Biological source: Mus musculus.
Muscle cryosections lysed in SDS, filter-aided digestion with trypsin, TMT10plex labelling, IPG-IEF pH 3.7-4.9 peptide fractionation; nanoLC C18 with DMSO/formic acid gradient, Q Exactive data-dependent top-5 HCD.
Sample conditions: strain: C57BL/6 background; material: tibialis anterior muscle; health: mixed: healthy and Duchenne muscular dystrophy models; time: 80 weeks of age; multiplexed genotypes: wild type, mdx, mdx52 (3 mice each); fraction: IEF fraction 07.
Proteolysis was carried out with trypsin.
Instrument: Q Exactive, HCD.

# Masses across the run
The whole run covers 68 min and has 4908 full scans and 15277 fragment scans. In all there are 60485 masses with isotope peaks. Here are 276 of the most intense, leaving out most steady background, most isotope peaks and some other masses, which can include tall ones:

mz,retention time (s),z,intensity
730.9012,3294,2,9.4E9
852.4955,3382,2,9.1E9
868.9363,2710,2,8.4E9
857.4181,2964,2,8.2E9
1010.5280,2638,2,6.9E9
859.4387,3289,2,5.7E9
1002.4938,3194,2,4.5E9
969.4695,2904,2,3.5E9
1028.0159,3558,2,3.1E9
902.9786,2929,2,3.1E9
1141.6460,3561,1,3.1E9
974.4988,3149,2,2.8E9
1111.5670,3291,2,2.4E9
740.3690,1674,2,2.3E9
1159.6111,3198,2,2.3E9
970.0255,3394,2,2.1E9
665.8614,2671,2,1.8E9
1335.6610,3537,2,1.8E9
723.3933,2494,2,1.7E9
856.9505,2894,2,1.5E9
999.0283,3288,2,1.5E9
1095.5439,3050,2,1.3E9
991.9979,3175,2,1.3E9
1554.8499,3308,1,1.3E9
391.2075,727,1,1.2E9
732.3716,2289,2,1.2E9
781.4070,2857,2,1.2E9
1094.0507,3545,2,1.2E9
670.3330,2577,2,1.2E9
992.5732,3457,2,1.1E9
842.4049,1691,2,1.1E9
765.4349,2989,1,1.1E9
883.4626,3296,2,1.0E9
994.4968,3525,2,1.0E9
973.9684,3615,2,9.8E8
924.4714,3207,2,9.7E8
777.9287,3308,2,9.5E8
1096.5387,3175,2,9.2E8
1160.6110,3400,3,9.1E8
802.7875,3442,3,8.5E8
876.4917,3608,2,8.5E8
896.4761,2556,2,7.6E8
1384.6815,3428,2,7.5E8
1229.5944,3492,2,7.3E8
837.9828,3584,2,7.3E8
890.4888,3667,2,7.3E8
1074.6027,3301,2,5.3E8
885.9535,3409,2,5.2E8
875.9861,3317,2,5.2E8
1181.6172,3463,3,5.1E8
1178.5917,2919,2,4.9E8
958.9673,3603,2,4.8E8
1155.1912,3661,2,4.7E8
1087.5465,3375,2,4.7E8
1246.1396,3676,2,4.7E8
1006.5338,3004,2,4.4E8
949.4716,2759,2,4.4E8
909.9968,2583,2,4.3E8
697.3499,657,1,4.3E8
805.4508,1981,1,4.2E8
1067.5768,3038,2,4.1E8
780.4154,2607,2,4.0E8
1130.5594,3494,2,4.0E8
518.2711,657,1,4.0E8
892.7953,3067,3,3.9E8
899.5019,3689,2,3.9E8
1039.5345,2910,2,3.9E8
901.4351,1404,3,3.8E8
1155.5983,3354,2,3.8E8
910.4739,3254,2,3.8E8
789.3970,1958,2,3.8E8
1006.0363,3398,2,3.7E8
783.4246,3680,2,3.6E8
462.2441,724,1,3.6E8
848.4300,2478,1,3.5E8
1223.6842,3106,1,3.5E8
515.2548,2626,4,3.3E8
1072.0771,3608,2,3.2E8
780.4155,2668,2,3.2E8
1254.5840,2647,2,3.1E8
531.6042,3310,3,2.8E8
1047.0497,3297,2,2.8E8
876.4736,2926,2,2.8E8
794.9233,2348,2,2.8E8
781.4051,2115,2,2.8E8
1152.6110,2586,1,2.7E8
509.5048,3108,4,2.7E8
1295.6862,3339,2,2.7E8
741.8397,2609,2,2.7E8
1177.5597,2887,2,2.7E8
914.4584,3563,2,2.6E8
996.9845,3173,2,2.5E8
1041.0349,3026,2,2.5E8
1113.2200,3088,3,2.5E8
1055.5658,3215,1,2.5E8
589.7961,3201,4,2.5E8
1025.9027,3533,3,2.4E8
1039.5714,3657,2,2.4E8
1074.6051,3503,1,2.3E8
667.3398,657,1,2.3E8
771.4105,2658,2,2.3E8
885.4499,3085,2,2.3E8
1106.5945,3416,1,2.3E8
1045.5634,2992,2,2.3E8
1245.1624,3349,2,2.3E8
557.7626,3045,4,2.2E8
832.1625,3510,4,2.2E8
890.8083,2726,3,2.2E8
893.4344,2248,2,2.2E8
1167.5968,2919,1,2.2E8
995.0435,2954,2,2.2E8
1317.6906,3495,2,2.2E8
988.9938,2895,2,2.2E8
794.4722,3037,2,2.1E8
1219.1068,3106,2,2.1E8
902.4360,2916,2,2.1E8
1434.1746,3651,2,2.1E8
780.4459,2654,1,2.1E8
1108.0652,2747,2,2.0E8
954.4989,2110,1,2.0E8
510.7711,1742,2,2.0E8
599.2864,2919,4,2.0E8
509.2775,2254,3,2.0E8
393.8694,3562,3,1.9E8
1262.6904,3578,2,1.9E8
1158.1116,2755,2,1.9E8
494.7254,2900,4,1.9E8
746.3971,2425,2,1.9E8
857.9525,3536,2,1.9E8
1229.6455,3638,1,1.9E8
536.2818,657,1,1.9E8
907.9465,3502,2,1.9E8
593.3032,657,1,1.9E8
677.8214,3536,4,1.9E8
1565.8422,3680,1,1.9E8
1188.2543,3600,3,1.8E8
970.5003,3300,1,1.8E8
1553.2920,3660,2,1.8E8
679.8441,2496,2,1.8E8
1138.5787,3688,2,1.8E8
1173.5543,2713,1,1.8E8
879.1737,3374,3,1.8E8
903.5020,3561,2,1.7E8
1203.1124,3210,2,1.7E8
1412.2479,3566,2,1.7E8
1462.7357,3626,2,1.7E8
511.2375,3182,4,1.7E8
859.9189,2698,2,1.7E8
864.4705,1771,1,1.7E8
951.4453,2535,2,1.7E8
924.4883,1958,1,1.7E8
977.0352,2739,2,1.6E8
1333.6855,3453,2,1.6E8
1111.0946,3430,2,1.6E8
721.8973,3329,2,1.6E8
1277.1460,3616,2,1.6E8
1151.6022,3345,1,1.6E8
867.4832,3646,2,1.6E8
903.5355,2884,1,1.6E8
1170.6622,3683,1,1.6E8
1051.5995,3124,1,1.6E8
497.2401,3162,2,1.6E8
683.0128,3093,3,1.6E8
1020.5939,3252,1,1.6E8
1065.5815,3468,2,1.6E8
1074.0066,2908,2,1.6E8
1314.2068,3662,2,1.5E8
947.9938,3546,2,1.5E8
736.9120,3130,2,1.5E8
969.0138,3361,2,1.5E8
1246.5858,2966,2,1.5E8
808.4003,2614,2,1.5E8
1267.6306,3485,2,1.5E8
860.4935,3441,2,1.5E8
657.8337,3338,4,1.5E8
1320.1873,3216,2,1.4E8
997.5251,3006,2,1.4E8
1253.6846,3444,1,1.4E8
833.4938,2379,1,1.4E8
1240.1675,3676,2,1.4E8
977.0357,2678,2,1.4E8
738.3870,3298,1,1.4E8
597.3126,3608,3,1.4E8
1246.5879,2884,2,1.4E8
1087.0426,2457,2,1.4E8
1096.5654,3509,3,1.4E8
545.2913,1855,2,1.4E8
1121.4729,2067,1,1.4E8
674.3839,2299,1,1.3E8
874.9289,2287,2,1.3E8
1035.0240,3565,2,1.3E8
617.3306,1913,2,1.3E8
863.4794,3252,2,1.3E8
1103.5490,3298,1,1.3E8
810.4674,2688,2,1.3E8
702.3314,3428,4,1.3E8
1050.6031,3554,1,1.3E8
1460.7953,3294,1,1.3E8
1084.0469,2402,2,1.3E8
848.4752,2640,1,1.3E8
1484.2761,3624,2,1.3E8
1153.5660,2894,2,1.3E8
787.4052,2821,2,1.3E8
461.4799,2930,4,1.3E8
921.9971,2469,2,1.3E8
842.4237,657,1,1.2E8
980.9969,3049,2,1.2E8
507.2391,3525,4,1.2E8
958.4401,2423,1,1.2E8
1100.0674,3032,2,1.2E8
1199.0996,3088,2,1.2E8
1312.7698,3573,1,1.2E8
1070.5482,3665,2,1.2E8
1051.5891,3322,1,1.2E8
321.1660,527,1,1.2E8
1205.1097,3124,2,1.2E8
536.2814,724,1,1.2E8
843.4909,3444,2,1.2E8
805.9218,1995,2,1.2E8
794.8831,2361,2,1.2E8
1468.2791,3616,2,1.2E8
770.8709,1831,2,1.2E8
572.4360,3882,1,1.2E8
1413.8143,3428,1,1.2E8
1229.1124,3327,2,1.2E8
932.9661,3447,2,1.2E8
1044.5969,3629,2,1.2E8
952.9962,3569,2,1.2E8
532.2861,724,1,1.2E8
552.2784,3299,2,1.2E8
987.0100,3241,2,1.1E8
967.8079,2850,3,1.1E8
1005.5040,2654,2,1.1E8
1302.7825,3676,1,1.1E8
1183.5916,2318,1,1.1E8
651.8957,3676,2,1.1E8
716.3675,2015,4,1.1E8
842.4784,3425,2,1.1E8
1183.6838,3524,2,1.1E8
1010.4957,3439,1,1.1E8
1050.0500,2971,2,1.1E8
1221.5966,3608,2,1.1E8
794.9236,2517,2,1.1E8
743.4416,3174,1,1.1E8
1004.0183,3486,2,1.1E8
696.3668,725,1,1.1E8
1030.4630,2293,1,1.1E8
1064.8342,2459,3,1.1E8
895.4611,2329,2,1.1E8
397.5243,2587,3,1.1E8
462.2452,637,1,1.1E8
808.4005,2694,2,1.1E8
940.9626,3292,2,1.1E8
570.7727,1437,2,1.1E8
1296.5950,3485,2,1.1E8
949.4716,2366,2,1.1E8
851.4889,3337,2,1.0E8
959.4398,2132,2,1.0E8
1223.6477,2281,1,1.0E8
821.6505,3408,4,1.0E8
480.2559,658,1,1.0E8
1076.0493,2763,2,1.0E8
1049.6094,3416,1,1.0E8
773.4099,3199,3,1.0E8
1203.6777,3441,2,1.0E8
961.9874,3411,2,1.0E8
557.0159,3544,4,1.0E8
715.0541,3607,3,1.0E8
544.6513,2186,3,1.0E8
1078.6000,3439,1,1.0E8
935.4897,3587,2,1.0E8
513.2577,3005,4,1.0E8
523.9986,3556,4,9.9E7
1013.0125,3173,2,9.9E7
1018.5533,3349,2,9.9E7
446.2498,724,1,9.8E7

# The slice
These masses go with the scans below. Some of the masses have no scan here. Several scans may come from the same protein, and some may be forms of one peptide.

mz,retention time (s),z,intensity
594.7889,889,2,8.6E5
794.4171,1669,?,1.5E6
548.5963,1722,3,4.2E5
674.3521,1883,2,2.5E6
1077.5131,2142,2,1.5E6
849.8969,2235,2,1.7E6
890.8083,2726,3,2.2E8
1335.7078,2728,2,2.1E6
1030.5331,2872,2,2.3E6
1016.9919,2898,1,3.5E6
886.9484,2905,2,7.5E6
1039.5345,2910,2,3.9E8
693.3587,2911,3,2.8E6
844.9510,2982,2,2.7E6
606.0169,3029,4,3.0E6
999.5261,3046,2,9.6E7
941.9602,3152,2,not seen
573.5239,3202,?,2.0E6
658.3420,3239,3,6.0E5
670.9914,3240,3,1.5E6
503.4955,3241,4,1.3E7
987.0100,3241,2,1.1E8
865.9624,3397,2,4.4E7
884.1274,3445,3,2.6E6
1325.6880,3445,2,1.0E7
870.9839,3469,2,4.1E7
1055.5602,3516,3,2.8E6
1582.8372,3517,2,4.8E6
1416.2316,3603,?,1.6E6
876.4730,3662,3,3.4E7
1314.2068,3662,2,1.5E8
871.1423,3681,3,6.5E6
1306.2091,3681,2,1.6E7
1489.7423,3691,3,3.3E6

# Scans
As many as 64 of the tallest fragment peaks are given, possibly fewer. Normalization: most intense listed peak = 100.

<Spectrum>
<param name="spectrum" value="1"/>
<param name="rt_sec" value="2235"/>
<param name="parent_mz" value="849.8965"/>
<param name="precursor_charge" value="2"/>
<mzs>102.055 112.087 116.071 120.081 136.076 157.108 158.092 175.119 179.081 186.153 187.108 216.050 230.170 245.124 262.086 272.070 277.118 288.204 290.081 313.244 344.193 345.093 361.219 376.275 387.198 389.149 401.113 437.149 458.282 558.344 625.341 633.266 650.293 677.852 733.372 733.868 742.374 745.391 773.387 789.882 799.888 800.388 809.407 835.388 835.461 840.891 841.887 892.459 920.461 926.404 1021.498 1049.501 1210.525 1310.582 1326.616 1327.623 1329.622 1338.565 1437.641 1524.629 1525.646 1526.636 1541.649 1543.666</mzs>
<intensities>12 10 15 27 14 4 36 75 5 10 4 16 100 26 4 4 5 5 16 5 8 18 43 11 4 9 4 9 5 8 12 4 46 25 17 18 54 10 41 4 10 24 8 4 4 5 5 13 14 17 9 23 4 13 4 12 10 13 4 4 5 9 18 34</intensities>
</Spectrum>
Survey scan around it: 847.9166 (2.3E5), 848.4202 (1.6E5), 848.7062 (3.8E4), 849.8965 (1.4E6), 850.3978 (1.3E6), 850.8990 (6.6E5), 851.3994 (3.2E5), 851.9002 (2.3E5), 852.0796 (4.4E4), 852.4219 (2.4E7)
Assignments:
102.06	imm. E
112.09	imm. R-NH3
120.08	imm. F
157.11	y1-H2O
158.09	y1-NH3
175.12	y1
230.17	tag ion
245.12	y2-NH3
344.19	y3-NH3
361.22	y3
389.15	int(C(cam)EV)
437.15	int(FEC(cam))
633.27	y5-NH3
650.29	y5
745.39	a4
773.39	b4
840.89	precursor-H2O++
892.46	a5
920.46	b5
926.40	y7
1021.50	a6
1049.50	b6
1310.58	a8
1338.57	b8
1437.64	b9
Plausible peptides:
* (tmt)-DEAK(succ)FEC(cam)EVSR (90%)

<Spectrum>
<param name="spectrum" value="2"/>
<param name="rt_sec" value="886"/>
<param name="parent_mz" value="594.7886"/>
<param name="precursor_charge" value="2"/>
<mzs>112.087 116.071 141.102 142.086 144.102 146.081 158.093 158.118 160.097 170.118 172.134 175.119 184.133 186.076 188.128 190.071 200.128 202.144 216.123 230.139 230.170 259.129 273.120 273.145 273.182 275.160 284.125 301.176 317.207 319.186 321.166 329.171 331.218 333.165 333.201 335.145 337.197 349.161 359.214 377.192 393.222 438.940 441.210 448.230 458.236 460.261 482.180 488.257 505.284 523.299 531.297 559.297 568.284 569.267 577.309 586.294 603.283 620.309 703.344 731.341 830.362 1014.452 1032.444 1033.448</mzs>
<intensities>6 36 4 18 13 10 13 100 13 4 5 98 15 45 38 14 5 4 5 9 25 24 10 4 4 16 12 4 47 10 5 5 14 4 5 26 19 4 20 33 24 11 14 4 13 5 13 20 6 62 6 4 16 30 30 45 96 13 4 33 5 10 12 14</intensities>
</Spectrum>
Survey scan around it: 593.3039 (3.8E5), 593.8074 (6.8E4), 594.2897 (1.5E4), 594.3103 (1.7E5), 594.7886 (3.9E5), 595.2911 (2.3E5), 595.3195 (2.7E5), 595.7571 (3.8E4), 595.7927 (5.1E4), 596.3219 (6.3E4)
Assignments:
112.09	imm. R-NH3
158.09	y1-NH3
175.12	y1
230.17	tag ion
273.12	y2-NH3
284.13	int(PAD)
331.22	a1
359.21	b1
441.21	y4-NH3
458.24	y4
460.26	a2
488.26	b2
568.28	y5-H2O
569.27	y5-NH3
586.29	y5
603.28	b3
703.34	a4
731.34	b4
830.36	y7
1014.45	b7
Plausible peptides:
* (tmt)-EEDQPADR (98%)

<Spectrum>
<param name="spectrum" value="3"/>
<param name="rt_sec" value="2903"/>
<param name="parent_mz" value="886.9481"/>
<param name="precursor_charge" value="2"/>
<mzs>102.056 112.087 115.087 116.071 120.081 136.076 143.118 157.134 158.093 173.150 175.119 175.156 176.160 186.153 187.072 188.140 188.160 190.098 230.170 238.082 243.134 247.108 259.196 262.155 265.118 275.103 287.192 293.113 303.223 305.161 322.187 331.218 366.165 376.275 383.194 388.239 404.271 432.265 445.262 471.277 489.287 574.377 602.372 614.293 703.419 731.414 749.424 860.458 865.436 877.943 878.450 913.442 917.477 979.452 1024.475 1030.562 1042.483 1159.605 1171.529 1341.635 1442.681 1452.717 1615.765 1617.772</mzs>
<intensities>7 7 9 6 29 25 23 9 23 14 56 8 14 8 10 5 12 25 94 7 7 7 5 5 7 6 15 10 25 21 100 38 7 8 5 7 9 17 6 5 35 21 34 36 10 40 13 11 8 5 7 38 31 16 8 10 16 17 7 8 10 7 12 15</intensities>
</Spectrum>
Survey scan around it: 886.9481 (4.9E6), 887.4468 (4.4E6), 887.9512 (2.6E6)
Assignments:
102.06	imm. E
112.09	imm. R-NH3
120.08	imm. F
136.08	imm. Y
158.09	y1-NH3
175.12	y1
187.07	int(EG)
230.17	tag ion
243.13	int(LE)
265.12	int(EY-CO)
275.10	int(EY-H2O)
293.11	int(EY)
303.22	a1
305.16	y2-NH3
322.19	y2
331.22	b1
404.27	a2
432.27	b2
471.28	b3-H2O
489.29	b3
574.38	a4
602.37	b4
614.29	y4
703.42	a5
731.41	b5
860.46	b6
877.94	precursor-H2O++
878.45	precursor-H2O++ iso1
913.44	y7
917.48	b7
1024.48	y8-H2O
1030.56	b8
1042.48	y8
1159.61	b9
1171.53	y9
1341.64	y11
1442.68	y12
Plausible peptides:
* (tmt)-TTGLEEGIEYEFR (99%)

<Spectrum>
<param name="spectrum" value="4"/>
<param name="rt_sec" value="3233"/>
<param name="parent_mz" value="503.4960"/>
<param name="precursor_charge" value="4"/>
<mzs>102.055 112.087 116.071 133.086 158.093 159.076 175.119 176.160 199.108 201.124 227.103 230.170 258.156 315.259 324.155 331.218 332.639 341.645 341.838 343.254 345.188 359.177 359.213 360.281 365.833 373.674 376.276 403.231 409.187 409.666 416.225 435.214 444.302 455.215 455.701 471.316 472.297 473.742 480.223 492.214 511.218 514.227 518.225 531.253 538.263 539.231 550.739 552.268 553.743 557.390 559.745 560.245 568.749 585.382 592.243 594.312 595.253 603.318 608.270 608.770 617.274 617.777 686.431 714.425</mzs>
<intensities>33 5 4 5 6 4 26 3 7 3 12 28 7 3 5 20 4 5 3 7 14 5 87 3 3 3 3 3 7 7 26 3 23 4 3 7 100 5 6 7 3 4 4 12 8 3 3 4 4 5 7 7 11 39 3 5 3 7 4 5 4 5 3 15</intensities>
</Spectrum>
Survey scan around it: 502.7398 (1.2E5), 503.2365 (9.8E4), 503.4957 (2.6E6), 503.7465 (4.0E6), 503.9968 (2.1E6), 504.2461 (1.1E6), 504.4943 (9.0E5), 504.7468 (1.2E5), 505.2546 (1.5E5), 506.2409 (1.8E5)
Assignments:
102.06	imm. E
112.09	imm. R-NH3
158.09	y1-NH3
159.08	int(AS)
175.12	y1
199.11	int(EP-CO)
227.10	int(EP)
230.17	tag ion
258.16	y2-CH4SO
324.16	int(EPP)
331.22	a1
345.19	y3-CH4SO
359.21	b1
409.19	y3
416.23	y4-CH4SO
444.30	a2
472.30	b2
480.22	y4
531.25	y5-CH4SO
557.39	a3
585.38	b3
595.25	y5
686.43	a4
714.43	b4
Plausible peptides:
* (tmt)-EILEPPEIDLDASM(ox)R + a calcium ion in place of two protons (+37.947 Da) (site open) (90%)

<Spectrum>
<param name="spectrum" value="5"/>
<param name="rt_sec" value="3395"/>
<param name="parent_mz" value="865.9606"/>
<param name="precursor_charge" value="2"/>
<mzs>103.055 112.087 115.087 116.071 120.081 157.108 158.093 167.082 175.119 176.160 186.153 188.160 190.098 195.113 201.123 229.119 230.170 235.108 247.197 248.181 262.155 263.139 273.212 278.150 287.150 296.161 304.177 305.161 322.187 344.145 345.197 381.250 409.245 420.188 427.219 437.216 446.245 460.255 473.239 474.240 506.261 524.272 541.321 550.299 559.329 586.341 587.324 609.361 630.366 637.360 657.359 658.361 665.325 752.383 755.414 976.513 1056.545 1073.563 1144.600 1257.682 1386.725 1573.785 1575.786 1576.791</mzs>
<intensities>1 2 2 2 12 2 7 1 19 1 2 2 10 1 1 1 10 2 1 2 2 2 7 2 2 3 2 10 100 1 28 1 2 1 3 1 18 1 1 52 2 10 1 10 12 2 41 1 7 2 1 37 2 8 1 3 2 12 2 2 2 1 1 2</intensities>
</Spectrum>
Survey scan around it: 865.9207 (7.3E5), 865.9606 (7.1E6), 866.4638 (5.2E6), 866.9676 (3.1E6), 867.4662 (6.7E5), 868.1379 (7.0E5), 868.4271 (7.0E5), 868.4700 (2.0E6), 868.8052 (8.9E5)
Assignments:
112.09	imm. R-NH3
120.08	imm. F
157.11	y1-H2O
158.09	y1-NH3
175.12	y1
195.11	int(PP)
201.12	int(LD-CO)
229.12	int(LD)
230.17	tag ion
278.15	int(PPT-H2O)
296.16	int(PPT)
304.18	y2-H2O
305.16	y2-NH3
322.19	y2
344.15	int(DLD)
345.20	b1
409.25	int(PPTL)
420.19	y3-NH3
427.22	int(PTLD)
437.22	y3
446.25	a2
474.24	b2
524.27	int(PPTLD)
550.30	y4
559.33	a3
587.32	b3
630.37	a4
637.36	int(PPTLDL)
658.36	b4
665.33	y5
755.41	b5
976.51	y8
1056.55	y9-NH3
1073.56	y9
1144.60	y10
1257.68	y11
1386.73	y12
Plausible peptides:
* (tmt)-DELAPPTLDLDFR (99%)

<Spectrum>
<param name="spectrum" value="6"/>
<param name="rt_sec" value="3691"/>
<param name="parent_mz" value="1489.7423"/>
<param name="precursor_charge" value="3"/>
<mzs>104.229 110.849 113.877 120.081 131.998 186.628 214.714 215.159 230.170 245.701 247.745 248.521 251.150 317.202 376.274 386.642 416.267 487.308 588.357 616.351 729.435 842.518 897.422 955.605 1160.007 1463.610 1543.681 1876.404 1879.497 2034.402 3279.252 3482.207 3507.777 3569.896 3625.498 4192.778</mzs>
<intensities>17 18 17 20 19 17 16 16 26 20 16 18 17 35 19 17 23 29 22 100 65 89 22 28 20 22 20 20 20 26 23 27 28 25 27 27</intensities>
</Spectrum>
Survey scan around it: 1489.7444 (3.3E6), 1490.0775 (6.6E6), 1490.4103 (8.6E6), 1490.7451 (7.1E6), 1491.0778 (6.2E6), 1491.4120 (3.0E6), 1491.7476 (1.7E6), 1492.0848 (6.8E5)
Assignments:
120.08	imm. F
230.17	tag ion
251.15	int(HL)
317.20	b1
416.27	b2
487.31	b3
588.36	a4
616.35	b4
729.44	b5
842.52	b6
897.42	y7
955.61	b7
Plausible peptides:
* (tmt)-SVAELLIIEAPTEFVEHLEDQTVTEFDDAVFSC(cam)QLSR (60%)

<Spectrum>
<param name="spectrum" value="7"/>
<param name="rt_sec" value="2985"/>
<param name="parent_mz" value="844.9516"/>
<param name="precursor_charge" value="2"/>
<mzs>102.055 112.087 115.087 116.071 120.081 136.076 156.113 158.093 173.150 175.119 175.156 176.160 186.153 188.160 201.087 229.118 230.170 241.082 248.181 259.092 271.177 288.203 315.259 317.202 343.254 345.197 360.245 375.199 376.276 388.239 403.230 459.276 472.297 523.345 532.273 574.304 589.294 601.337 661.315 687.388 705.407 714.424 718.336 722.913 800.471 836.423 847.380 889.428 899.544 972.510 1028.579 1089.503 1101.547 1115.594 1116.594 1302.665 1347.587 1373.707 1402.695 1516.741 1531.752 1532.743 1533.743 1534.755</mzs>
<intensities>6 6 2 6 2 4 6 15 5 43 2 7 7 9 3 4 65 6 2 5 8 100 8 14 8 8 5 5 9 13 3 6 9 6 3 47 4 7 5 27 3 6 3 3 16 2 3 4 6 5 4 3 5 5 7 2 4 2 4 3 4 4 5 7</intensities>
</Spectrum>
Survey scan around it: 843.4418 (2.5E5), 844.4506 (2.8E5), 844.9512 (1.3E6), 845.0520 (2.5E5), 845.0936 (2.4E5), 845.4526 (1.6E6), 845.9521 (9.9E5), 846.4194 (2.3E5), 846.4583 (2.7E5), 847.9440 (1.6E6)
Assignments:
102.06	imm. E
112.09	imm. R-NH3
158.09	y1-NH3
175.12	y1
229.12	int(N(deam)L)
230.17	tag ion
241.08	int(EE-H2O)
259.09	int(EE)
271.18	y2-NH3
288.20	y2
317.20	b1
360.25	a2
388.24	b2
403.23	y3
459.28	b3
532.27	y4
574.30	b4
661.32	y5
687.39	b5
800.47	b6
889.43	y7
899.54	b7
1028.58	b8
1115.59	y9
1116.59	y9 iso1
Plausible peptides:
* (tmt)-SAAN(deam)LIVEEEDLR (99%)

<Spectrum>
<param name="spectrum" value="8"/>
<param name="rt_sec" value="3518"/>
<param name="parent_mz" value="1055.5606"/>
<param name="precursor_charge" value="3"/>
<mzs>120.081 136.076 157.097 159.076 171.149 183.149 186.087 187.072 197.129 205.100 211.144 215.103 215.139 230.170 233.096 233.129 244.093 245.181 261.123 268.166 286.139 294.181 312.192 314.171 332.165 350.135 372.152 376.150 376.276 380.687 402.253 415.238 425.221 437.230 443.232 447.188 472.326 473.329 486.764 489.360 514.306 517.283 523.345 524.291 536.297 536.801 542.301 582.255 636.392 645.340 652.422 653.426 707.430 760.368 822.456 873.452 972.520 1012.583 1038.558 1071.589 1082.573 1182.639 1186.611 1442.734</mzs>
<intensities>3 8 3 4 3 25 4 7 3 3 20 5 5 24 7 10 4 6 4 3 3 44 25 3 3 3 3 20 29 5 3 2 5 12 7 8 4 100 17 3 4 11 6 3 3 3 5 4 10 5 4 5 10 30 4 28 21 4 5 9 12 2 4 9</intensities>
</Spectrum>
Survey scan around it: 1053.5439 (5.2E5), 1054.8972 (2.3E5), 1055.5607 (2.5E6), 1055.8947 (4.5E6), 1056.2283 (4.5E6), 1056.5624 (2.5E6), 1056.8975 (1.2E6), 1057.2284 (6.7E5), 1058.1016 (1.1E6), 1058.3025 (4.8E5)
Assignments:
136.08	imm. Y
159.08	int(AD-CO)
183.15	int(PL-CO)
186.09	int(GQ)
187.07	int(AD)
197.13	int(VP)
205.10	int(TM-CO)
211.14	int(PL)
215.10	int(VD)
215.14	int(LT)
230.17	tag ion
233.10	int(TM)
233.13	int(PY-CO)
244.09	int(DQ)
261.12	int(PY)
286.14	int(VDA)
294.18	int(PLT-H2O)
312.19	int(PLT)
314.17	int(VVD)
332.17	int(TMV)
350.14	int(YDA)
372.15	int(DAGQ)
376.15	int(PYD)
376.28	y1
402.25	b2
443.23	int(PLTM)
447.19	int(PYDA)
473.33	y2
517.28	b3
542.30	int(PLTMV)
636.39	y3
645.34	b4
707.43	y4
760.37	b5
822.46	y5
873.45	b6
972.52	b7
1071.59	b8
1082.57	y7
1186.61	b9
1442.73	b12
Plausible peptides:
* (tmt)-TADQDLVVDAGQPLTMVVPYDAYPK(tmt) (99%)

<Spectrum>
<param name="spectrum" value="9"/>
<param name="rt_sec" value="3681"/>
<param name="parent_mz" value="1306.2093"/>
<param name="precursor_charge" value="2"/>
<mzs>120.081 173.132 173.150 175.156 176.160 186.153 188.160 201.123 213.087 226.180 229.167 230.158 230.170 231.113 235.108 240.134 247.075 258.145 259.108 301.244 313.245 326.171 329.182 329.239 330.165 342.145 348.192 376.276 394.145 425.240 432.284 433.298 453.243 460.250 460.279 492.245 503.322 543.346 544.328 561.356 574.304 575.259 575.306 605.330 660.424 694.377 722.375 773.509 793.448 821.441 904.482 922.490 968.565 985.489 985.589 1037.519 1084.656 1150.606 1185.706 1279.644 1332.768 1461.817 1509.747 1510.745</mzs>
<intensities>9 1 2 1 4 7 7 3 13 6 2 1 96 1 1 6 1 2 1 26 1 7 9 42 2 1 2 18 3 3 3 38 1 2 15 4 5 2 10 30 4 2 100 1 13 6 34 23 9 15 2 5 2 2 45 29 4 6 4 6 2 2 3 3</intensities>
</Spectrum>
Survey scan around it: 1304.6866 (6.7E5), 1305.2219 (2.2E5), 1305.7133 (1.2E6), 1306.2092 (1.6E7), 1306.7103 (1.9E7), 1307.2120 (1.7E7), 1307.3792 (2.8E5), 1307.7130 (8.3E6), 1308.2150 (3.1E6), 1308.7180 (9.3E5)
Assignments:
120.08	imm. F
201.12	int(VT)
213.09	int(PD)
230.17	tag ion
247.08	int(MD)
301.24	a1
326.17	int(PDL)
329.24	b1
330.17	int(TDL)
348.19	int(FVT)
376.28	y1
394.15	int(MDF)
425.24	int(VPDL)
432.28	a2
433.30	y2
460.28	b2
543.35	y3-H2O
544.33	y3-NH3
561.36	y3
575.31	b3
660.42	y4
694.38	a4
722.38	b4
773.51	y5
793.45	a5
821.44	b5
904.48	b6-H2O
922.49	b6
968.57	y7-NH3
985.59	y7
1037.52	b7
1084.66	y8
1150.61	b8
1185.71	y9
1279.64	b9
1332.77	y10
1461.82	y11
1509.75	b11-H2O
1510.75	b11-H2O iso1
Plausible peptides:
* (tmt)-VMDFVTDLEFTVPDLVQGK(tmt) (99%)

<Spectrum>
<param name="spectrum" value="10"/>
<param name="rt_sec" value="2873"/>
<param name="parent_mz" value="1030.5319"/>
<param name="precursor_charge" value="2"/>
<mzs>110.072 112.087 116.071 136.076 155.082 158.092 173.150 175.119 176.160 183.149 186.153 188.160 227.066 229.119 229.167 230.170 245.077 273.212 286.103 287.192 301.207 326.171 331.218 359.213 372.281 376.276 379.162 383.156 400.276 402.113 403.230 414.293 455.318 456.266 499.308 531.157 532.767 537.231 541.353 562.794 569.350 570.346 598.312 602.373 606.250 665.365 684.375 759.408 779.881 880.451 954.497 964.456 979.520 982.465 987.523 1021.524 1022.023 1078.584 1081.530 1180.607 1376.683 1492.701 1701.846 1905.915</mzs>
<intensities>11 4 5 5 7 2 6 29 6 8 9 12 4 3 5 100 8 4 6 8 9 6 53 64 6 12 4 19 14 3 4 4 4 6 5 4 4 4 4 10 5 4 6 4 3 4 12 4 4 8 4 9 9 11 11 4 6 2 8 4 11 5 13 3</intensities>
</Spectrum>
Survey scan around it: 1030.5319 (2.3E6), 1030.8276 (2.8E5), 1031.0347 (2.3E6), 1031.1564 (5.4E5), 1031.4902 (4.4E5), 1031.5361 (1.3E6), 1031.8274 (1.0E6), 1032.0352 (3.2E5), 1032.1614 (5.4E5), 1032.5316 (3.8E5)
Assignments:
112.09	imm. R-NH3
136.08	imm. Y
158.09	y1-NH3
175.12	y1
229.12	int(LD)
230.17	tag ion
326.17	int(PLD)
331.22	a1
359.21	b1
379.16	int(TNY)
383.16	int(LDD(-h2o)G)
403.23	y3
456.27	b2
537.23	int(PLDD(-h2o)GG)
541.35	a3
569.35	b3
665.37	y5
684.38	b4
880.45	y7
964.46	b8-H2O
979.52	y8
982.47	b8
1021.52	precursor-H2O++
1022.02	precursor-NH3++
1078.58	y9
1081.53	b9
1180.61	b10
1376.68	y13
1701.85	y16
Plausible peptides:
* (tmt)-EPLDD(-h2o)GGSVVTNYVVER (70%)
* (tmt)-EPLDDGGS(-h2o)VVTNYVVER (15%)
The site of the modification is ambiguous.

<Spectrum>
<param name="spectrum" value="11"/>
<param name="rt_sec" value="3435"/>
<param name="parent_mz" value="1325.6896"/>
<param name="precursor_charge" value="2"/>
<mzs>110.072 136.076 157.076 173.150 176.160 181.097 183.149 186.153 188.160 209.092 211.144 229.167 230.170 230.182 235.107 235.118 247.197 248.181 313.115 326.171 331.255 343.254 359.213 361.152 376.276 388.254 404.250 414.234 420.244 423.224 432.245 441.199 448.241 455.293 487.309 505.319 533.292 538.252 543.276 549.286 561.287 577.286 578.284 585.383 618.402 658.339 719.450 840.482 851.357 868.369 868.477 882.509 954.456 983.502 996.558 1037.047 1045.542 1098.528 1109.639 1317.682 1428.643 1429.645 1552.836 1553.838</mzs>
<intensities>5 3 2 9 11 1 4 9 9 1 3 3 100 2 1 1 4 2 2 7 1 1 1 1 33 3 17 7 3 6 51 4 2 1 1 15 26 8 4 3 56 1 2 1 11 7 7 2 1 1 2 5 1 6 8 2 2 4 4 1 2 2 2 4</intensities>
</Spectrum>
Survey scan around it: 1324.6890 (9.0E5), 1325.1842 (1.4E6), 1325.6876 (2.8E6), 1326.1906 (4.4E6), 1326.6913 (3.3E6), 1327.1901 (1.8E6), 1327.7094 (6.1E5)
Assignments:
136.08	imm. Y
183.15	int(PL-CO)
211.14	int(PL)
230.17	tag ion
326.17	int(PLD)
376.28	y1
404.25	a1
423.22	int(PPLD)
432.25	b1
441.20	int(PLDD)
487.31	y2-H2O
505.32	y2
533.29	a2
538.25	int(PPLDD)
543.28	b2-H2O
561.29	b2
618.40	y3
658.34	b3
719.45	y4
840.48	a5
868.48	b5
882.51	y5
983.50	b6
996.56	y6
1045.54	y17++
1098.53	b7
1109.64	y7
1428.64	b11
1429.65	b11 iso1
1552.84	y12
Plausible peptides:
* (tmt)-W(ox)EPPLDDGGSEIINYTLEK(tmt) (90%)

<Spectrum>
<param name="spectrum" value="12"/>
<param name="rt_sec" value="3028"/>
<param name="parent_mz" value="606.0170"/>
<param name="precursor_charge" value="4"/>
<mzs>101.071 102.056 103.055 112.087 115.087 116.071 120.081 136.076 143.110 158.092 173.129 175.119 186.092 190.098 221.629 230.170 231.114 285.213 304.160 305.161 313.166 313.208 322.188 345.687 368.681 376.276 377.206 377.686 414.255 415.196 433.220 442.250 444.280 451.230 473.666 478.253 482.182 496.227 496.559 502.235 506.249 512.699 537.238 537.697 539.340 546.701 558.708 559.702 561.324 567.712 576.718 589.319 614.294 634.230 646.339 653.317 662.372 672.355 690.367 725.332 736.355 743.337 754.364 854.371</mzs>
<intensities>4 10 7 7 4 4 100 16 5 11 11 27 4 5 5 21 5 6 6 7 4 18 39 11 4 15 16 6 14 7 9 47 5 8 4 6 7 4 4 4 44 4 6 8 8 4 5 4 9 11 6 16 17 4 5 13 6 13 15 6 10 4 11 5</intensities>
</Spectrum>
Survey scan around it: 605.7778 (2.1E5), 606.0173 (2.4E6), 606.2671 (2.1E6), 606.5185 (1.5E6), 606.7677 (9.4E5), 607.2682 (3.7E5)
Assignments:
101.07	imm. Q
102.06	imm. E
112.09	imm. R-NH3
120.08	imm. F
136.08	imm. Y
158.09	y1-NH3
175.12	y1
230.17	tag ion
305.16	y2-NH3
322.19	y2
377.21	b1
433.22	y3-H2O
442.25	b2-CH4SO
451.23	y3
478.25	a2
506.25	b2
567.71	y8-H2O++
576.72	y8++
589.32	b3-CH4SO
614.29	y4
634.23	y9++
653.32	b3
690.37	b4-CH4SO
725.33	y5-H2O
736.36	b4-H2O
743.34	y5
754.36	b4
854.37	y6-NH3
Plausible peptides:
* (tmt)-M(ox)EFTVTSLDENQEYEFR with a calcium ion in place of two protons (+37.947 Da) (unlocalised) (90%)

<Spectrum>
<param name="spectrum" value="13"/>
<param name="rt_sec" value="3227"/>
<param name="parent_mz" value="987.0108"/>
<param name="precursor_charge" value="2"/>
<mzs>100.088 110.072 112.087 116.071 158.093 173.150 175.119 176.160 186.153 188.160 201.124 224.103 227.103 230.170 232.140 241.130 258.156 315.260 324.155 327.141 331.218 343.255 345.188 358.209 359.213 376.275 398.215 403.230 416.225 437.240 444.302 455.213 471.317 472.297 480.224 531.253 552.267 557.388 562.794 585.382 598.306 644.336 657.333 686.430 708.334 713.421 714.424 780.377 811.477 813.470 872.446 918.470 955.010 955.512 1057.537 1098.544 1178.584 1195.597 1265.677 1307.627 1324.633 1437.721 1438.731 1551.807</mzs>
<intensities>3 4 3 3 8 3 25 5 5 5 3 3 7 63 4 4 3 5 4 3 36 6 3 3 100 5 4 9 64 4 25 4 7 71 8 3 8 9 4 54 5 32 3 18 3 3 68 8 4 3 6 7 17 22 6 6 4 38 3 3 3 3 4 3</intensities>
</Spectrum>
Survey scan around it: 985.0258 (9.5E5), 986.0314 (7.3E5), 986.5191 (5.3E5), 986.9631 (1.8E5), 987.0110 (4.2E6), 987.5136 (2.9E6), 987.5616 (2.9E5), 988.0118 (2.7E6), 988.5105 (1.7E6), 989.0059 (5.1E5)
Compared with scan 4, this peptide measures about 37.95 Da lighter. Shared peaks include that scan's b1, b2, b3, b4, y1 and y4.
Assignments:
112.09	imm. R-NH3
158.09	y1-NH3
175.12	y1
227.10	int(EP)
230.17	tag ion
258.16	y2-CH4SO
324.16	int(EPP)
331.22	a1
345.19	y3-CH4SO
359.21	b1
416.23	y4-CH4SO
437.24	int(LEPP)
444.30	a2
455.21	int(PEID)
472.30	b2
480.22	y4
531.25	y5-CH4SO
552.27	int(PPEID)
557.39	a3
585.38	b3
644.34	y6-CH4SO
686.43	a4
708.33	y6
714.42	b4
811.48	b5
872.45	y8-CH4SO
955.01	precursor-CH4SO++
955.51	precursor-CH4SO++ iso1
1098.54	y10-CH4SO
1195.60	y11-CH4SO
1265.68	b9
1324.63	y12-CH4SO
1437.72	y13-CH4SO
1438.73	y13-CH4SO iso1
Plausible peptides:
* (tmt)-EILEPPEIDLDASM(ox)R (99%)

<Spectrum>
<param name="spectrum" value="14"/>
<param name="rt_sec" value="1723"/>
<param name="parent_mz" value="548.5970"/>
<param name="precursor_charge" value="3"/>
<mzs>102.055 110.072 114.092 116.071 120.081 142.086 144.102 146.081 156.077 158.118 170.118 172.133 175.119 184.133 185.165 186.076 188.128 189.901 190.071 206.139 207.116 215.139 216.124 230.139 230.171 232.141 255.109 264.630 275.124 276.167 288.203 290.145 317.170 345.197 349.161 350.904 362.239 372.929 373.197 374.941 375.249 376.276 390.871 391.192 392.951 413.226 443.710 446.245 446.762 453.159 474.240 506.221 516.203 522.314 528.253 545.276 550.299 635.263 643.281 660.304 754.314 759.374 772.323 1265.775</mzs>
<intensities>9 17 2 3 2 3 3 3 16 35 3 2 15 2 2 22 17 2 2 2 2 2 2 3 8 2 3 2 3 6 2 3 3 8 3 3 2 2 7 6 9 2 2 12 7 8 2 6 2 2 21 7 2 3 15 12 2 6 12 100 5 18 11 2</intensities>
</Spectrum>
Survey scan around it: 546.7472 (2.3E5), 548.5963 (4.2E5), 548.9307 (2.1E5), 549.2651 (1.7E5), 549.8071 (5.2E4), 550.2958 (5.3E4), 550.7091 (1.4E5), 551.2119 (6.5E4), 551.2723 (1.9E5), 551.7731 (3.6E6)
Assignments:
102.06	imm. E
110.07	imm. H
156.08	y1
207.12	y3++
230.17	tag ion
264.63	y4++
345.20	b1
413.23	y3
446.25	a2
474.24	b2
516.20	int(EDDR)
528.25	y4
545.28	b3
643.28	y5
660.30	b4
754.31	y6-H2O
759.37	b5
772.32	y6
Plausible peptides:
* (tmt)-DEADVLEDDRTH (99%)

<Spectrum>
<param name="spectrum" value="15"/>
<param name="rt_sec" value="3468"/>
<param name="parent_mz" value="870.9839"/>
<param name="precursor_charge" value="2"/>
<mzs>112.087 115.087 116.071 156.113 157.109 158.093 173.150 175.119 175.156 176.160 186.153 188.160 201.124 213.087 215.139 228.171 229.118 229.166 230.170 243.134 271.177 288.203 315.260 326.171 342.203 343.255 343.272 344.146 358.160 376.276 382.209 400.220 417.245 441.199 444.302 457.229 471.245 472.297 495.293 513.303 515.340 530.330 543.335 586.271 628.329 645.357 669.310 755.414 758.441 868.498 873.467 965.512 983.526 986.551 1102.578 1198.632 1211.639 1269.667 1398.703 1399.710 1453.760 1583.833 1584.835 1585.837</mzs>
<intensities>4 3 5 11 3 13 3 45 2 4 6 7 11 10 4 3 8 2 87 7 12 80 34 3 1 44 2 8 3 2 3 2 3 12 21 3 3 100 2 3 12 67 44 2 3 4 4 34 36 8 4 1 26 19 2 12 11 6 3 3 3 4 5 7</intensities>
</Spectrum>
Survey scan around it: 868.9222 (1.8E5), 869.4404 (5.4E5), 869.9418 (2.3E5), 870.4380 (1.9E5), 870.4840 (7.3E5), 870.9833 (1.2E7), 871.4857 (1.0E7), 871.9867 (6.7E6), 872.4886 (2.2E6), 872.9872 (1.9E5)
Assignments:
112.09	imm. R-NH3
157.11	y1-H2O
158.09	y1-NH3
175.12	y1
201.12	int(DI-CO)
213.09	int(PD)
215.14	int(LE-CO)
229.12	int(DI)
230.17	tag ion
243.13	int(LE)
271.18	y2-NH3
288.20	y2
315.26	a1
326.17	int(PDI)
342.20	int(IDL)
343.26	b1
344.15	int(DID)
358.16	int(DLE)
400.22	y3-NH3
417.25	y3
441.20	int(PDID)
444.30	a2
457.23	int(DIDL)
471.25	int(LDLE)
472.30	b2
513.30	y4-NH3
515.34	a3
530.33	y4
543.34	b3
628.33	y5-NH3
645.36	y5
669.31	int(PDIDLD)
755.41	b5
758.44	y6
868.50	b6
873.47	y7
965.51	b7-H2O
983.53	b7
986.55	y8
1198.63	y10
1211.64	b9
1269.67	y11
1398.70	y12
1399.71	y12 iso1
1453.76	b11
Plausible peptides:
* (tmt)-LEAPDIDLDLELR (99%)

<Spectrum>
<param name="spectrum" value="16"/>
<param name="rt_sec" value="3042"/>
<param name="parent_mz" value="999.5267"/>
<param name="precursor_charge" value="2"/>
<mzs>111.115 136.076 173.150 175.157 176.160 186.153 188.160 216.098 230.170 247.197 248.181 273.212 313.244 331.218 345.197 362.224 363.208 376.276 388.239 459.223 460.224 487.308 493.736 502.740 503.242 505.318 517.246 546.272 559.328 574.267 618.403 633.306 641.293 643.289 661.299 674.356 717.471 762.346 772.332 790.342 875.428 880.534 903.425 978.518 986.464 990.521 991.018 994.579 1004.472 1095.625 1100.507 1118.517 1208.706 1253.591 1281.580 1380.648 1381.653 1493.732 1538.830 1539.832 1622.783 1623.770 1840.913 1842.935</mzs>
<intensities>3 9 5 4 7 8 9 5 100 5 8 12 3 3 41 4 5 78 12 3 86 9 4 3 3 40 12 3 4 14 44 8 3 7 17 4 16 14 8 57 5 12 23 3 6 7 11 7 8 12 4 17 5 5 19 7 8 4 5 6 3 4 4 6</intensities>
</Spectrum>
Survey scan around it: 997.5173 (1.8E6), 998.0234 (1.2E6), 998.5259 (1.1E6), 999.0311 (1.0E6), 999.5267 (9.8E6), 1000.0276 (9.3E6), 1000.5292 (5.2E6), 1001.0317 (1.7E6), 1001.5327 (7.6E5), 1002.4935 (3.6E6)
Assignments:
136.08	imm. Y
216.10	int(TN)
230.17	tag ion
345.20	b1
376.28	y1
460.22	b2
487.31	y2-H2O
505.32	y2
517.25	b3
546.27	a4
574.27	b4
618.40	y3
633.31	a5
643.29	b5-H2O
661.30	b5
717.47	y4
762.35	a6
772.33	b6-H2O
790.34	b6
875.43	a7
880.53	y5
903.43	b7
986.46	b8-H2O
990.52	precursor-H2O++
991.02	precursor-NH3++
994.58	y6
1004.47	b8
1095.63	y7
1100.51	b9-H2O
1118.52	b9
1208.71	y8
1253.59	a10
1281.58	b10
1380.65	b11
1381.65	b11 iso1
1493.73	b12
1538.83	y12
1539.83	y12 iso1
1622.78	b13
Plausible peptides:
* (tmt)-DDGGSEITNYVLEK(tmt) (99%)

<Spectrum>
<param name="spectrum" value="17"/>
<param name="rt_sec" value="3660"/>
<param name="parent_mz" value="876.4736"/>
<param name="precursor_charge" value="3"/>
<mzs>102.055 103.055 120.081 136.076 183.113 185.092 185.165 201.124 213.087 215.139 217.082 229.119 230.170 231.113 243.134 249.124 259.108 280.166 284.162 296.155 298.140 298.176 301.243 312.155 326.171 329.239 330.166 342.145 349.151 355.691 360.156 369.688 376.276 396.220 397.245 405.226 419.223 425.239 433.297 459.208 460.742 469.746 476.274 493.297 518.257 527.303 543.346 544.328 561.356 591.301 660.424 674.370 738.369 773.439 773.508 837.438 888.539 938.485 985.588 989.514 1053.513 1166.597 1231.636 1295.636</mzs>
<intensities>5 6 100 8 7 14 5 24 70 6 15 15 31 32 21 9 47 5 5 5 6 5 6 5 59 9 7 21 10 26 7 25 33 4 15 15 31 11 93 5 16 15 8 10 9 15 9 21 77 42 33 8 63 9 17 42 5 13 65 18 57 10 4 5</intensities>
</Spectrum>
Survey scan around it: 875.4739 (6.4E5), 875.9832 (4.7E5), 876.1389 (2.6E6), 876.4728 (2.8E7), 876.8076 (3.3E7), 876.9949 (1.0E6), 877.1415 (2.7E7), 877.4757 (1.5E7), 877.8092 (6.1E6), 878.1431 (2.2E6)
Relative to scan 9, the neutral mass is about 15.99 Da heavier. Recurring here: scan 9's b1, y1, y2, y3, y4, y5 and y7. Moved by the same mass: that scan's b2 to 476.27, b3 to 591.30, b4 to 738.37, b5 to 837.44, b6 to 938.49.
Assignments:
102.06	imm. E
120.08	imm. F
183.11	int(VT-H2O)
185.09	int(PD-CO)
201.12	int(VT)
213.09	int(PD)
215.14	int(LE-CO)
217.08	int(TD)
229.12	int(DL)
230.17	tag ion
231.11	int(FT-H2O)
243.13	int(LE)
249.12	int(FT)
280.17	int(TVP-H2O)
298.18	int(TVP)
301.24	a1
312.16	int(VPD)
326.17	int(PDL)
329.24	b1
330.17	int(TDL)
376.28	y1
425.24	int(VPDL)
433.30	y2
459.21	int(TDLE)
476.27	b2
493.30	y7++
527.30	b3-CH4SO
543.35	y3-H2O
544.33	y3-NH3
561.36	y3
591.30	b3
660.42	y4
674.37	b4-CH4SO
738.37	b4
773.44	b5-CH4SO
773.51	y5
837.44	b5
888.54	y6
938.49	b6
985.59	y7
989.51	b7-CH4SO
1053.51	b7
1166.60	b8
1231.64	b9-CH4SO
1295.64	b9
Plausible peptides:
* (tmt)-VM(ox)DFVTDLEFTVPDLVQGK(tmt) (99%)

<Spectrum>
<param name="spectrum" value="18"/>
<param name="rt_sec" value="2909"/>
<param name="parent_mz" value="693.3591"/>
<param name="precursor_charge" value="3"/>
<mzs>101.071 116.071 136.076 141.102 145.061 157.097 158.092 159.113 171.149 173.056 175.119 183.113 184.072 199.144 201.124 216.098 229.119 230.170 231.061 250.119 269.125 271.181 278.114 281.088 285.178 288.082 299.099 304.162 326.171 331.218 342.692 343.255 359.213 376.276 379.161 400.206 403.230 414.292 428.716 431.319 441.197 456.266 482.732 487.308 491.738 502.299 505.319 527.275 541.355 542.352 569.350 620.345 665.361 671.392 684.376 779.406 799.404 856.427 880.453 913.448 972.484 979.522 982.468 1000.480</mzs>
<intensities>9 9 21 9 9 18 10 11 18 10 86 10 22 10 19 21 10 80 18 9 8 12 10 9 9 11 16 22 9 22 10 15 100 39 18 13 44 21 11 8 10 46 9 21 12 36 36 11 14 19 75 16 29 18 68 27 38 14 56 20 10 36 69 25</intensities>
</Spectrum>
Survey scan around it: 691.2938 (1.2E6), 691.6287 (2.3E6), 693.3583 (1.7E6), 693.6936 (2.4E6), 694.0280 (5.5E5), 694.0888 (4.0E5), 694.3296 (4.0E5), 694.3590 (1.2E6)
Assignments:
136.08	imm. Y
145.06	int(GS)
158.09	y1-NH3
171.15	int(VV-CO)
173.06	int(DG)
175.12	y1
183.11	int(VT-H2O)
199.14	int(VV)
201.12	int(VT)
216.10	int(TN)
229.12	int(LD)
230.17	tag ion
231.06	int(DD)
250.12	int(NY-CO)
278.11	int(NY)
288.08	int(DDG)
304.16	y2
326.17	int(PLD)
331.22	a1
359.21	b1
379.16	int(TNY)
403.23	y3
441.20	int(PLDD)
456.27	b2
502.30	y4
541.36	a3
569.35	b3
665.36	y5
684.38	b4
779.41	y6
799.40	b5
856.43	b6
880.45	y7
913.45	b7
972.48	a8
979.52	y8
982.47	b8-H2O
1000.48	b8
Plausible peptides:
* (tmt)-EPLDDGGSVVTNYVVER (99%)

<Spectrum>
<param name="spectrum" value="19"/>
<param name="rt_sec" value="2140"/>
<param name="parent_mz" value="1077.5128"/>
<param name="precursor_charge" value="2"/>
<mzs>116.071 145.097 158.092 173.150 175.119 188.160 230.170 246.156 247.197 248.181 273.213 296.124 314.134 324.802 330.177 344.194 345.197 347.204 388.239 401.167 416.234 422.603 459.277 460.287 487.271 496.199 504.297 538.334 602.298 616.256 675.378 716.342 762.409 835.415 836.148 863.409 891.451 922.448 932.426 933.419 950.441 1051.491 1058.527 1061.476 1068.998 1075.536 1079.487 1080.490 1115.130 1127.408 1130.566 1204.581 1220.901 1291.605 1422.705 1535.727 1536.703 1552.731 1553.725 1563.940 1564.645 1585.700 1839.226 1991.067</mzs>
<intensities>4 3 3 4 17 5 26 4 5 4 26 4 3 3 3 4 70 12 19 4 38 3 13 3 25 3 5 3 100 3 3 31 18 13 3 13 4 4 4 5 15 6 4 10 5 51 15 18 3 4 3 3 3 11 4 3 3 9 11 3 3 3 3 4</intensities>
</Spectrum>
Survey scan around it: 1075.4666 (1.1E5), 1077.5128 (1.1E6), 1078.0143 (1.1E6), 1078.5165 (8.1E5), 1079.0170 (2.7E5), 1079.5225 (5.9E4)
Assignments:
158.09	y1-NH3
175.12	y1
230.17	tag ion
246.16	y2
296.12	int(SEP-H2O)
314.13	int(SEP)
330.18	y3-NH3
345.20	b1
347.20	y3
388.24	a2
401.17	int(SEPS)
416.23	b2
459.28	a3
460.29	y4
487.27	b3
602.30	b4
675.38	y7
716.34	b5
762.41	y8
835.42	a6
863.41	b6
891.45	y9
922.45	a7
932.43	b7-H2O
933.42	b7-NH3
950.44	b7
1051.49	a8
1061.48	b8-H2O
1069.00	precursor-NH3++
1075.54	y11
1079.49	b8
1080.49	b8 iso1
1204.58	y12
1291.61	y13
1552.73	y15
1553.73	y15 iso1
Plausible peptides:
* (tmt)-N(deam)AADNFSEPSESSGAITAR (99%)

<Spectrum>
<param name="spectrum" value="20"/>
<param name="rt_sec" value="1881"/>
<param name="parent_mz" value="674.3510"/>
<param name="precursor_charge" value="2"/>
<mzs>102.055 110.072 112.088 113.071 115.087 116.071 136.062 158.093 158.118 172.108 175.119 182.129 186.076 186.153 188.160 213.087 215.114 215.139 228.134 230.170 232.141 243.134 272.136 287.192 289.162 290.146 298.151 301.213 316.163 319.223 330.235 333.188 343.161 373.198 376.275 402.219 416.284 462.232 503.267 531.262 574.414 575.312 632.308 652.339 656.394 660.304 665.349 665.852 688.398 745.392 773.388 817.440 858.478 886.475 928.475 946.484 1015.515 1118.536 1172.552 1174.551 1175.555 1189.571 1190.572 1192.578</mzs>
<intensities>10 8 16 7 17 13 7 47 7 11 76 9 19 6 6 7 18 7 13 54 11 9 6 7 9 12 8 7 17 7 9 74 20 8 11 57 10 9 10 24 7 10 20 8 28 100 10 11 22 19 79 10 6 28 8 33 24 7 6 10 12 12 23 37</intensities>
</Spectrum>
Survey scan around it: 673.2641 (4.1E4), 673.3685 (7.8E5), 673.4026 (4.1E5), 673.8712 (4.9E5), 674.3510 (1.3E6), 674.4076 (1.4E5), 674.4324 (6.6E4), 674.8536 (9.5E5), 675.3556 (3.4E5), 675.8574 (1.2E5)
Assignments:
102.06	imm. E
112.09	imm. R-NH3
158.09	y1-NH3
175.12	y1
215.11	y2-NH3
215.14	int(EI-CO)
230.17	tag ion
232.14	y2
243.13	int(EI)
287.19	b1
316.16	y3-NH3
333.19	y3
402.22	b2
462.23	y4
503.27	a3
531.26	b3
575.31	y5
632.31	a4
660.30	b4
665.35	precursor-H2O++
665.85	precursor-H2O++ iso1
688.40	y6
745.39	a5
773.39	b5
817.44	y7
858.48	a6
886.48	b6
928.48	y8-H2O
946.48	y8
1015.52	b7
Plausible peptides:
* (tmt)-GDEEIIETGR (99%)

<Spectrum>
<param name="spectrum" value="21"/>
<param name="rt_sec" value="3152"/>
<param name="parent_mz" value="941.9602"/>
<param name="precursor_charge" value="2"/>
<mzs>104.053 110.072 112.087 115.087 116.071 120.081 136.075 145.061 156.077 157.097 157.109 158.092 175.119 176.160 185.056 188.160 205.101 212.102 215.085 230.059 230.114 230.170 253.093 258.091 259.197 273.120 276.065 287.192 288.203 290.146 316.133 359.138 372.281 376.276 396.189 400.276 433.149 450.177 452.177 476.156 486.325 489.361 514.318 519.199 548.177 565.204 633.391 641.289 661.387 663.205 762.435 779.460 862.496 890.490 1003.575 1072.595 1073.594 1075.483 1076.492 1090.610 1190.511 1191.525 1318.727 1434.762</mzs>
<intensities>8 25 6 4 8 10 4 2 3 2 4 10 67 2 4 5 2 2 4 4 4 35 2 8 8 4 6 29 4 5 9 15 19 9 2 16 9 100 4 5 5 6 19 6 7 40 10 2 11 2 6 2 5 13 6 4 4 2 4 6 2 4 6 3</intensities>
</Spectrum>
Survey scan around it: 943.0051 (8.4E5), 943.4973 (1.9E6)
Assignments:
112.09	imm. R-NH3
120.08	imm. F
157.11	y1-H2O
158.09	y1-NH3
175.12	y1
212.10	int(TQ-H2O)
230.11	int(TQ)
230.17	tag ion
259.20	a1
273.12	y2-NH3
276.07	int(N(deam)C(cam))
287.19	b1
290.15	y2
372.28	a2
400.28	b2
433.15	y3-NH3
450.18	y3
486.33	a3
514.32	b3
548.18	y4-NH3
565.20	y4
633.39	a4
661.39	b4
663.21	y5-NH3
762.44	b5
862.50	a6
890.49	b6
1003.58	b7
1072.60	b8-H2O
1073.59	b8-H2O iso1
1090.61	b8
1318.73	b10
Plausible peptides:
* (tmt)-GINFTQLSIDN(deam)C(cam)DR (99%)

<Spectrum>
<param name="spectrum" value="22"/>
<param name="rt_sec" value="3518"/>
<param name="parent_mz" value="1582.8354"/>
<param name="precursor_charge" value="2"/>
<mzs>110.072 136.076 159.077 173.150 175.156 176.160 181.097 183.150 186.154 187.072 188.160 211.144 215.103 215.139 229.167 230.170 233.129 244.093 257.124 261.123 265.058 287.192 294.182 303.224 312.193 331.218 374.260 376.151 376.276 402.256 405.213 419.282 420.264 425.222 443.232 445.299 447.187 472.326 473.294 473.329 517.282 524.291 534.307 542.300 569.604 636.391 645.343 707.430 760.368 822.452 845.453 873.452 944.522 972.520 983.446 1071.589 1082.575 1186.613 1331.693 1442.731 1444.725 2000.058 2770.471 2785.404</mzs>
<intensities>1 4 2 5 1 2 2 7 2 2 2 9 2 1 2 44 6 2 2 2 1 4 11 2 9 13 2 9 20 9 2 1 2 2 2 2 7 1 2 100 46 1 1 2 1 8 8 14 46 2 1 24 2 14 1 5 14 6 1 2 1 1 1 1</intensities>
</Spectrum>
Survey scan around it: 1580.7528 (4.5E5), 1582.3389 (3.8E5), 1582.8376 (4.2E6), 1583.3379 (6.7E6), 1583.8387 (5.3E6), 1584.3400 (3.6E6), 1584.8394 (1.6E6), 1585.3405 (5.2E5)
The same neutral mass as scan 8, at another charge and at about the same time. Shared peaks include scan 8's b9, b12, y1, y2, y3, y4, y5 and y7.
Assignments:
136.08	imm. Y
159.08	int(AD-CO)
183.15	int(PL-CO)
187.07	int(AD)
211.14	int(PL)
215.10	int(VD)
215.14	int(LT)
230.17	tag ion
233.13	int(PY-CO)
244.09	int(DQ)
257.12	int(AGQ)
261.12	int(PY)
294.18	int(PLT-H2O)
303.22	a1
312.19	int(PLT)
331.22	b1
374.26	a2
376.15	int(PYD)
376.28	y1
402.26	b2
443.23	int(PLTM)
447.19	int(PYDA)
473.33	y2
517.28	b3
542.30	int(PLTMV)
636.39	y3
645.34	b4
707.43	y4
760.37	b5
822.45	y5
845.45	a6
873.45	b6
944.52	a7
972.52	b7
1071.59	b8
1082.58	y7
1186.61	b9
1442.73	b12
Plausible peptides:
* (tmt)-TADQDLVVDAGQPLTMVVPYDAYPK(tmt) (99%)

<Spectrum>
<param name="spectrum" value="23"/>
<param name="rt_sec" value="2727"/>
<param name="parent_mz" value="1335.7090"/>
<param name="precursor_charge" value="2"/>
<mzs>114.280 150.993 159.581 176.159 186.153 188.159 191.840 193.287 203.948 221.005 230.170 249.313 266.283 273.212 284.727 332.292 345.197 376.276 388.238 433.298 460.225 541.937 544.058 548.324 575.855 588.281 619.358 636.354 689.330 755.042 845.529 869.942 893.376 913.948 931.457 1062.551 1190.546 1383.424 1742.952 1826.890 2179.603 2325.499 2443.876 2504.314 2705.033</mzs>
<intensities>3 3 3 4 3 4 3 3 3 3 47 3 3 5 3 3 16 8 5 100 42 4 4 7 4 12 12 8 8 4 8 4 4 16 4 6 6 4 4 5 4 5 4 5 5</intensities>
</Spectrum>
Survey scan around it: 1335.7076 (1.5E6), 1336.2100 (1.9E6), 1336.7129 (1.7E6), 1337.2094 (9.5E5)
Assignments:
230.17	tag ion
345.20	b1
376.28	y1
433.30	y2
460.23	b2
548.32	y3
588.28	b3
619.36	y4
636.35	int(DK(tmt)Y)
689.33	b4
845.53	y6
931.46	b6
1190.55	b9
Plausible peptides:
* (tmt)-DDQTLESGDK(tmt)YDIIADGK(tmt) (99%)

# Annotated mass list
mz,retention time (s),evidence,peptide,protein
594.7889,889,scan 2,(tmt)-EEDQPADR,Ttn
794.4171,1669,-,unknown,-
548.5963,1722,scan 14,(tmt)-DEADVLEDDRTH,Ttn
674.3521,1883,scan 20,(tmt)-GDEEIIETGR,Ttn
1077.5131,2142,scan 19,(tmt)-N(deam)AADNFSEPSESSGAITAR,Ttn
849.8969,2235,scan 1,(tmt)-DEAK(succ)FEC(cam)EVSR,Ttn
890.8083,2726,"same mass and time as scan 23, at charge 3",(tmt)-DDQTLESGDK(tmt)YDIIADGK(tmt),Ttn
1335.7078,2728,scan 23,(tmt)-DDQTLESGDK(tmt)YDIIADGK(tmt),Ttn
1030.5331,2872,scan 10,(tmt)-EPLDD(-h2o)GGSVVTNYVVER (site uncertain),Ttn
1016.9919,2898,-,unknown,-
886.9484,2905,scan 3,(tmt)-TTGLEEGIEYEFR,Ttn
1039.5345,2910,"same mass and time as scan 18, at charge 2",(tmt)-EPLDDGGSVVTNYVVER,Ttn
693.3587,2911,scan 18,(tmt)-EPLDDGGSVVTNYVVER,Ttn
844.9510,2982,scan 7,(tmt)-SAAN(deam)LIVEEEDLR,Ttn
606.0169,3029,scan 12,"(tmt)-M(ox)EFTVTSLDENQEYEFR, carrying a calcium ion in place of two protons (+37.947 Da) at an undetermined site",Ttn
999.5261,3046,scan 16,(tmt)-DDGGSEITNYVLEK(tmt),Ttn
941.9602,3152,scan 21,(tmt)-GINFTQLSIDN(deam)C(cam)DR,Ttn
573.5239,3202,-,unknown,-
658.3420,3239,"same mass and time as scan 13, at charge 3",(tmt)-EILEPPEIDLDASM(ox)R,Ttn
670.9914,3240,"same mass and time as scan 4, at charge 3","(tmt)-EILEPPEIDLDASM(ox)R, carrying a calcium ion in place of two protons (+37.947 Da) at an undetermined site",Ttn
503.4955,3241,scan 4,"(tmt)-EILEPPEIDLDASM(ox)R, carrying a calcium ion in place of two protons (+37.947 Da) at an undetermined site",Ttn
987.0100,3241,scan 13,(tmt)-EILEPPEIDLDASM(ox)R,Ttn
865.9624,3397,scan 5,(tmt)-DELAPPTLDLDFR,Ttn
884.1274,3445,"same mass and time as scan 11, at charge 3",(tmt)-W(ox)EPPLDDGGSEIINYTLEK(tmt),Ttn
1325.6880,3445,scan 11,(tmt)-W(ox)EPPLDDGGSEIINYTLEK(tmt),Ttn
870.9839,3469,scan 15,(tmt)-LEAPDIDLDLELR,Ttn
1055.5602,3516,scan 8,(tmt)-TADQDLVVDAGQPLTMVVPYDAYPK(tmt),Ttn
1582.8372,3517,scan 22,(tmt)-TADQDLVVDAGQPLTMVVPYDAYPK(tmt),Ttn
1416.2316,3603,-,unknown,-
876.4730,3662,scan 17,(tmt)-VM(ox)DFVTDLEFTVPDLVQGK(tmt),Ttn
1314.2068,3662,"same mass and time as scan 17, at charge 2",(tmt)-VM(ox)DFVTDLEFTVPDLVQGK(tmt),Ttn
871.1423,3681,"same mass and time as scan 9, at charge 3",(tmt)-VMDFVTDLEFTVPDLVQGK(tmt),Ttn
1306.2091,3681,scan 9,(tmt)-VMDFVTDLEFTVPDLVQGK(tmt),Ttn
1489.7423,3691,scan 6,(tmt)-SVAELLIIEAPTEFVEHLEDQTVTEFDDAVFSC(cam)QLSR (uncertain),"Ttn, if the peptide is right"

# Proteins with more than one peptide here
- Scans 1, 2, 3, 4, 5, 7, 8, 9, 10, 11, 12, 13, 14, 15, 16, 17, 18, 19, 20, 21, 22 and 23: 18 peptides of Titin (Ttn, A2ASS6). These scans cover residues 13644-13654, 14287-14296, 14376-14393, 14512-14524, 14793-14817, 15326-15344, 16611-16629, 18602-18614, 18644-18655, 19121-19137, 20349-20365, 20388-20402, 20628-20635, 21891-21904, 24191-24203, 24726-24738, 25863-25876 and 26470-26488 of its 35213 residues. Scan 6 may belong here too.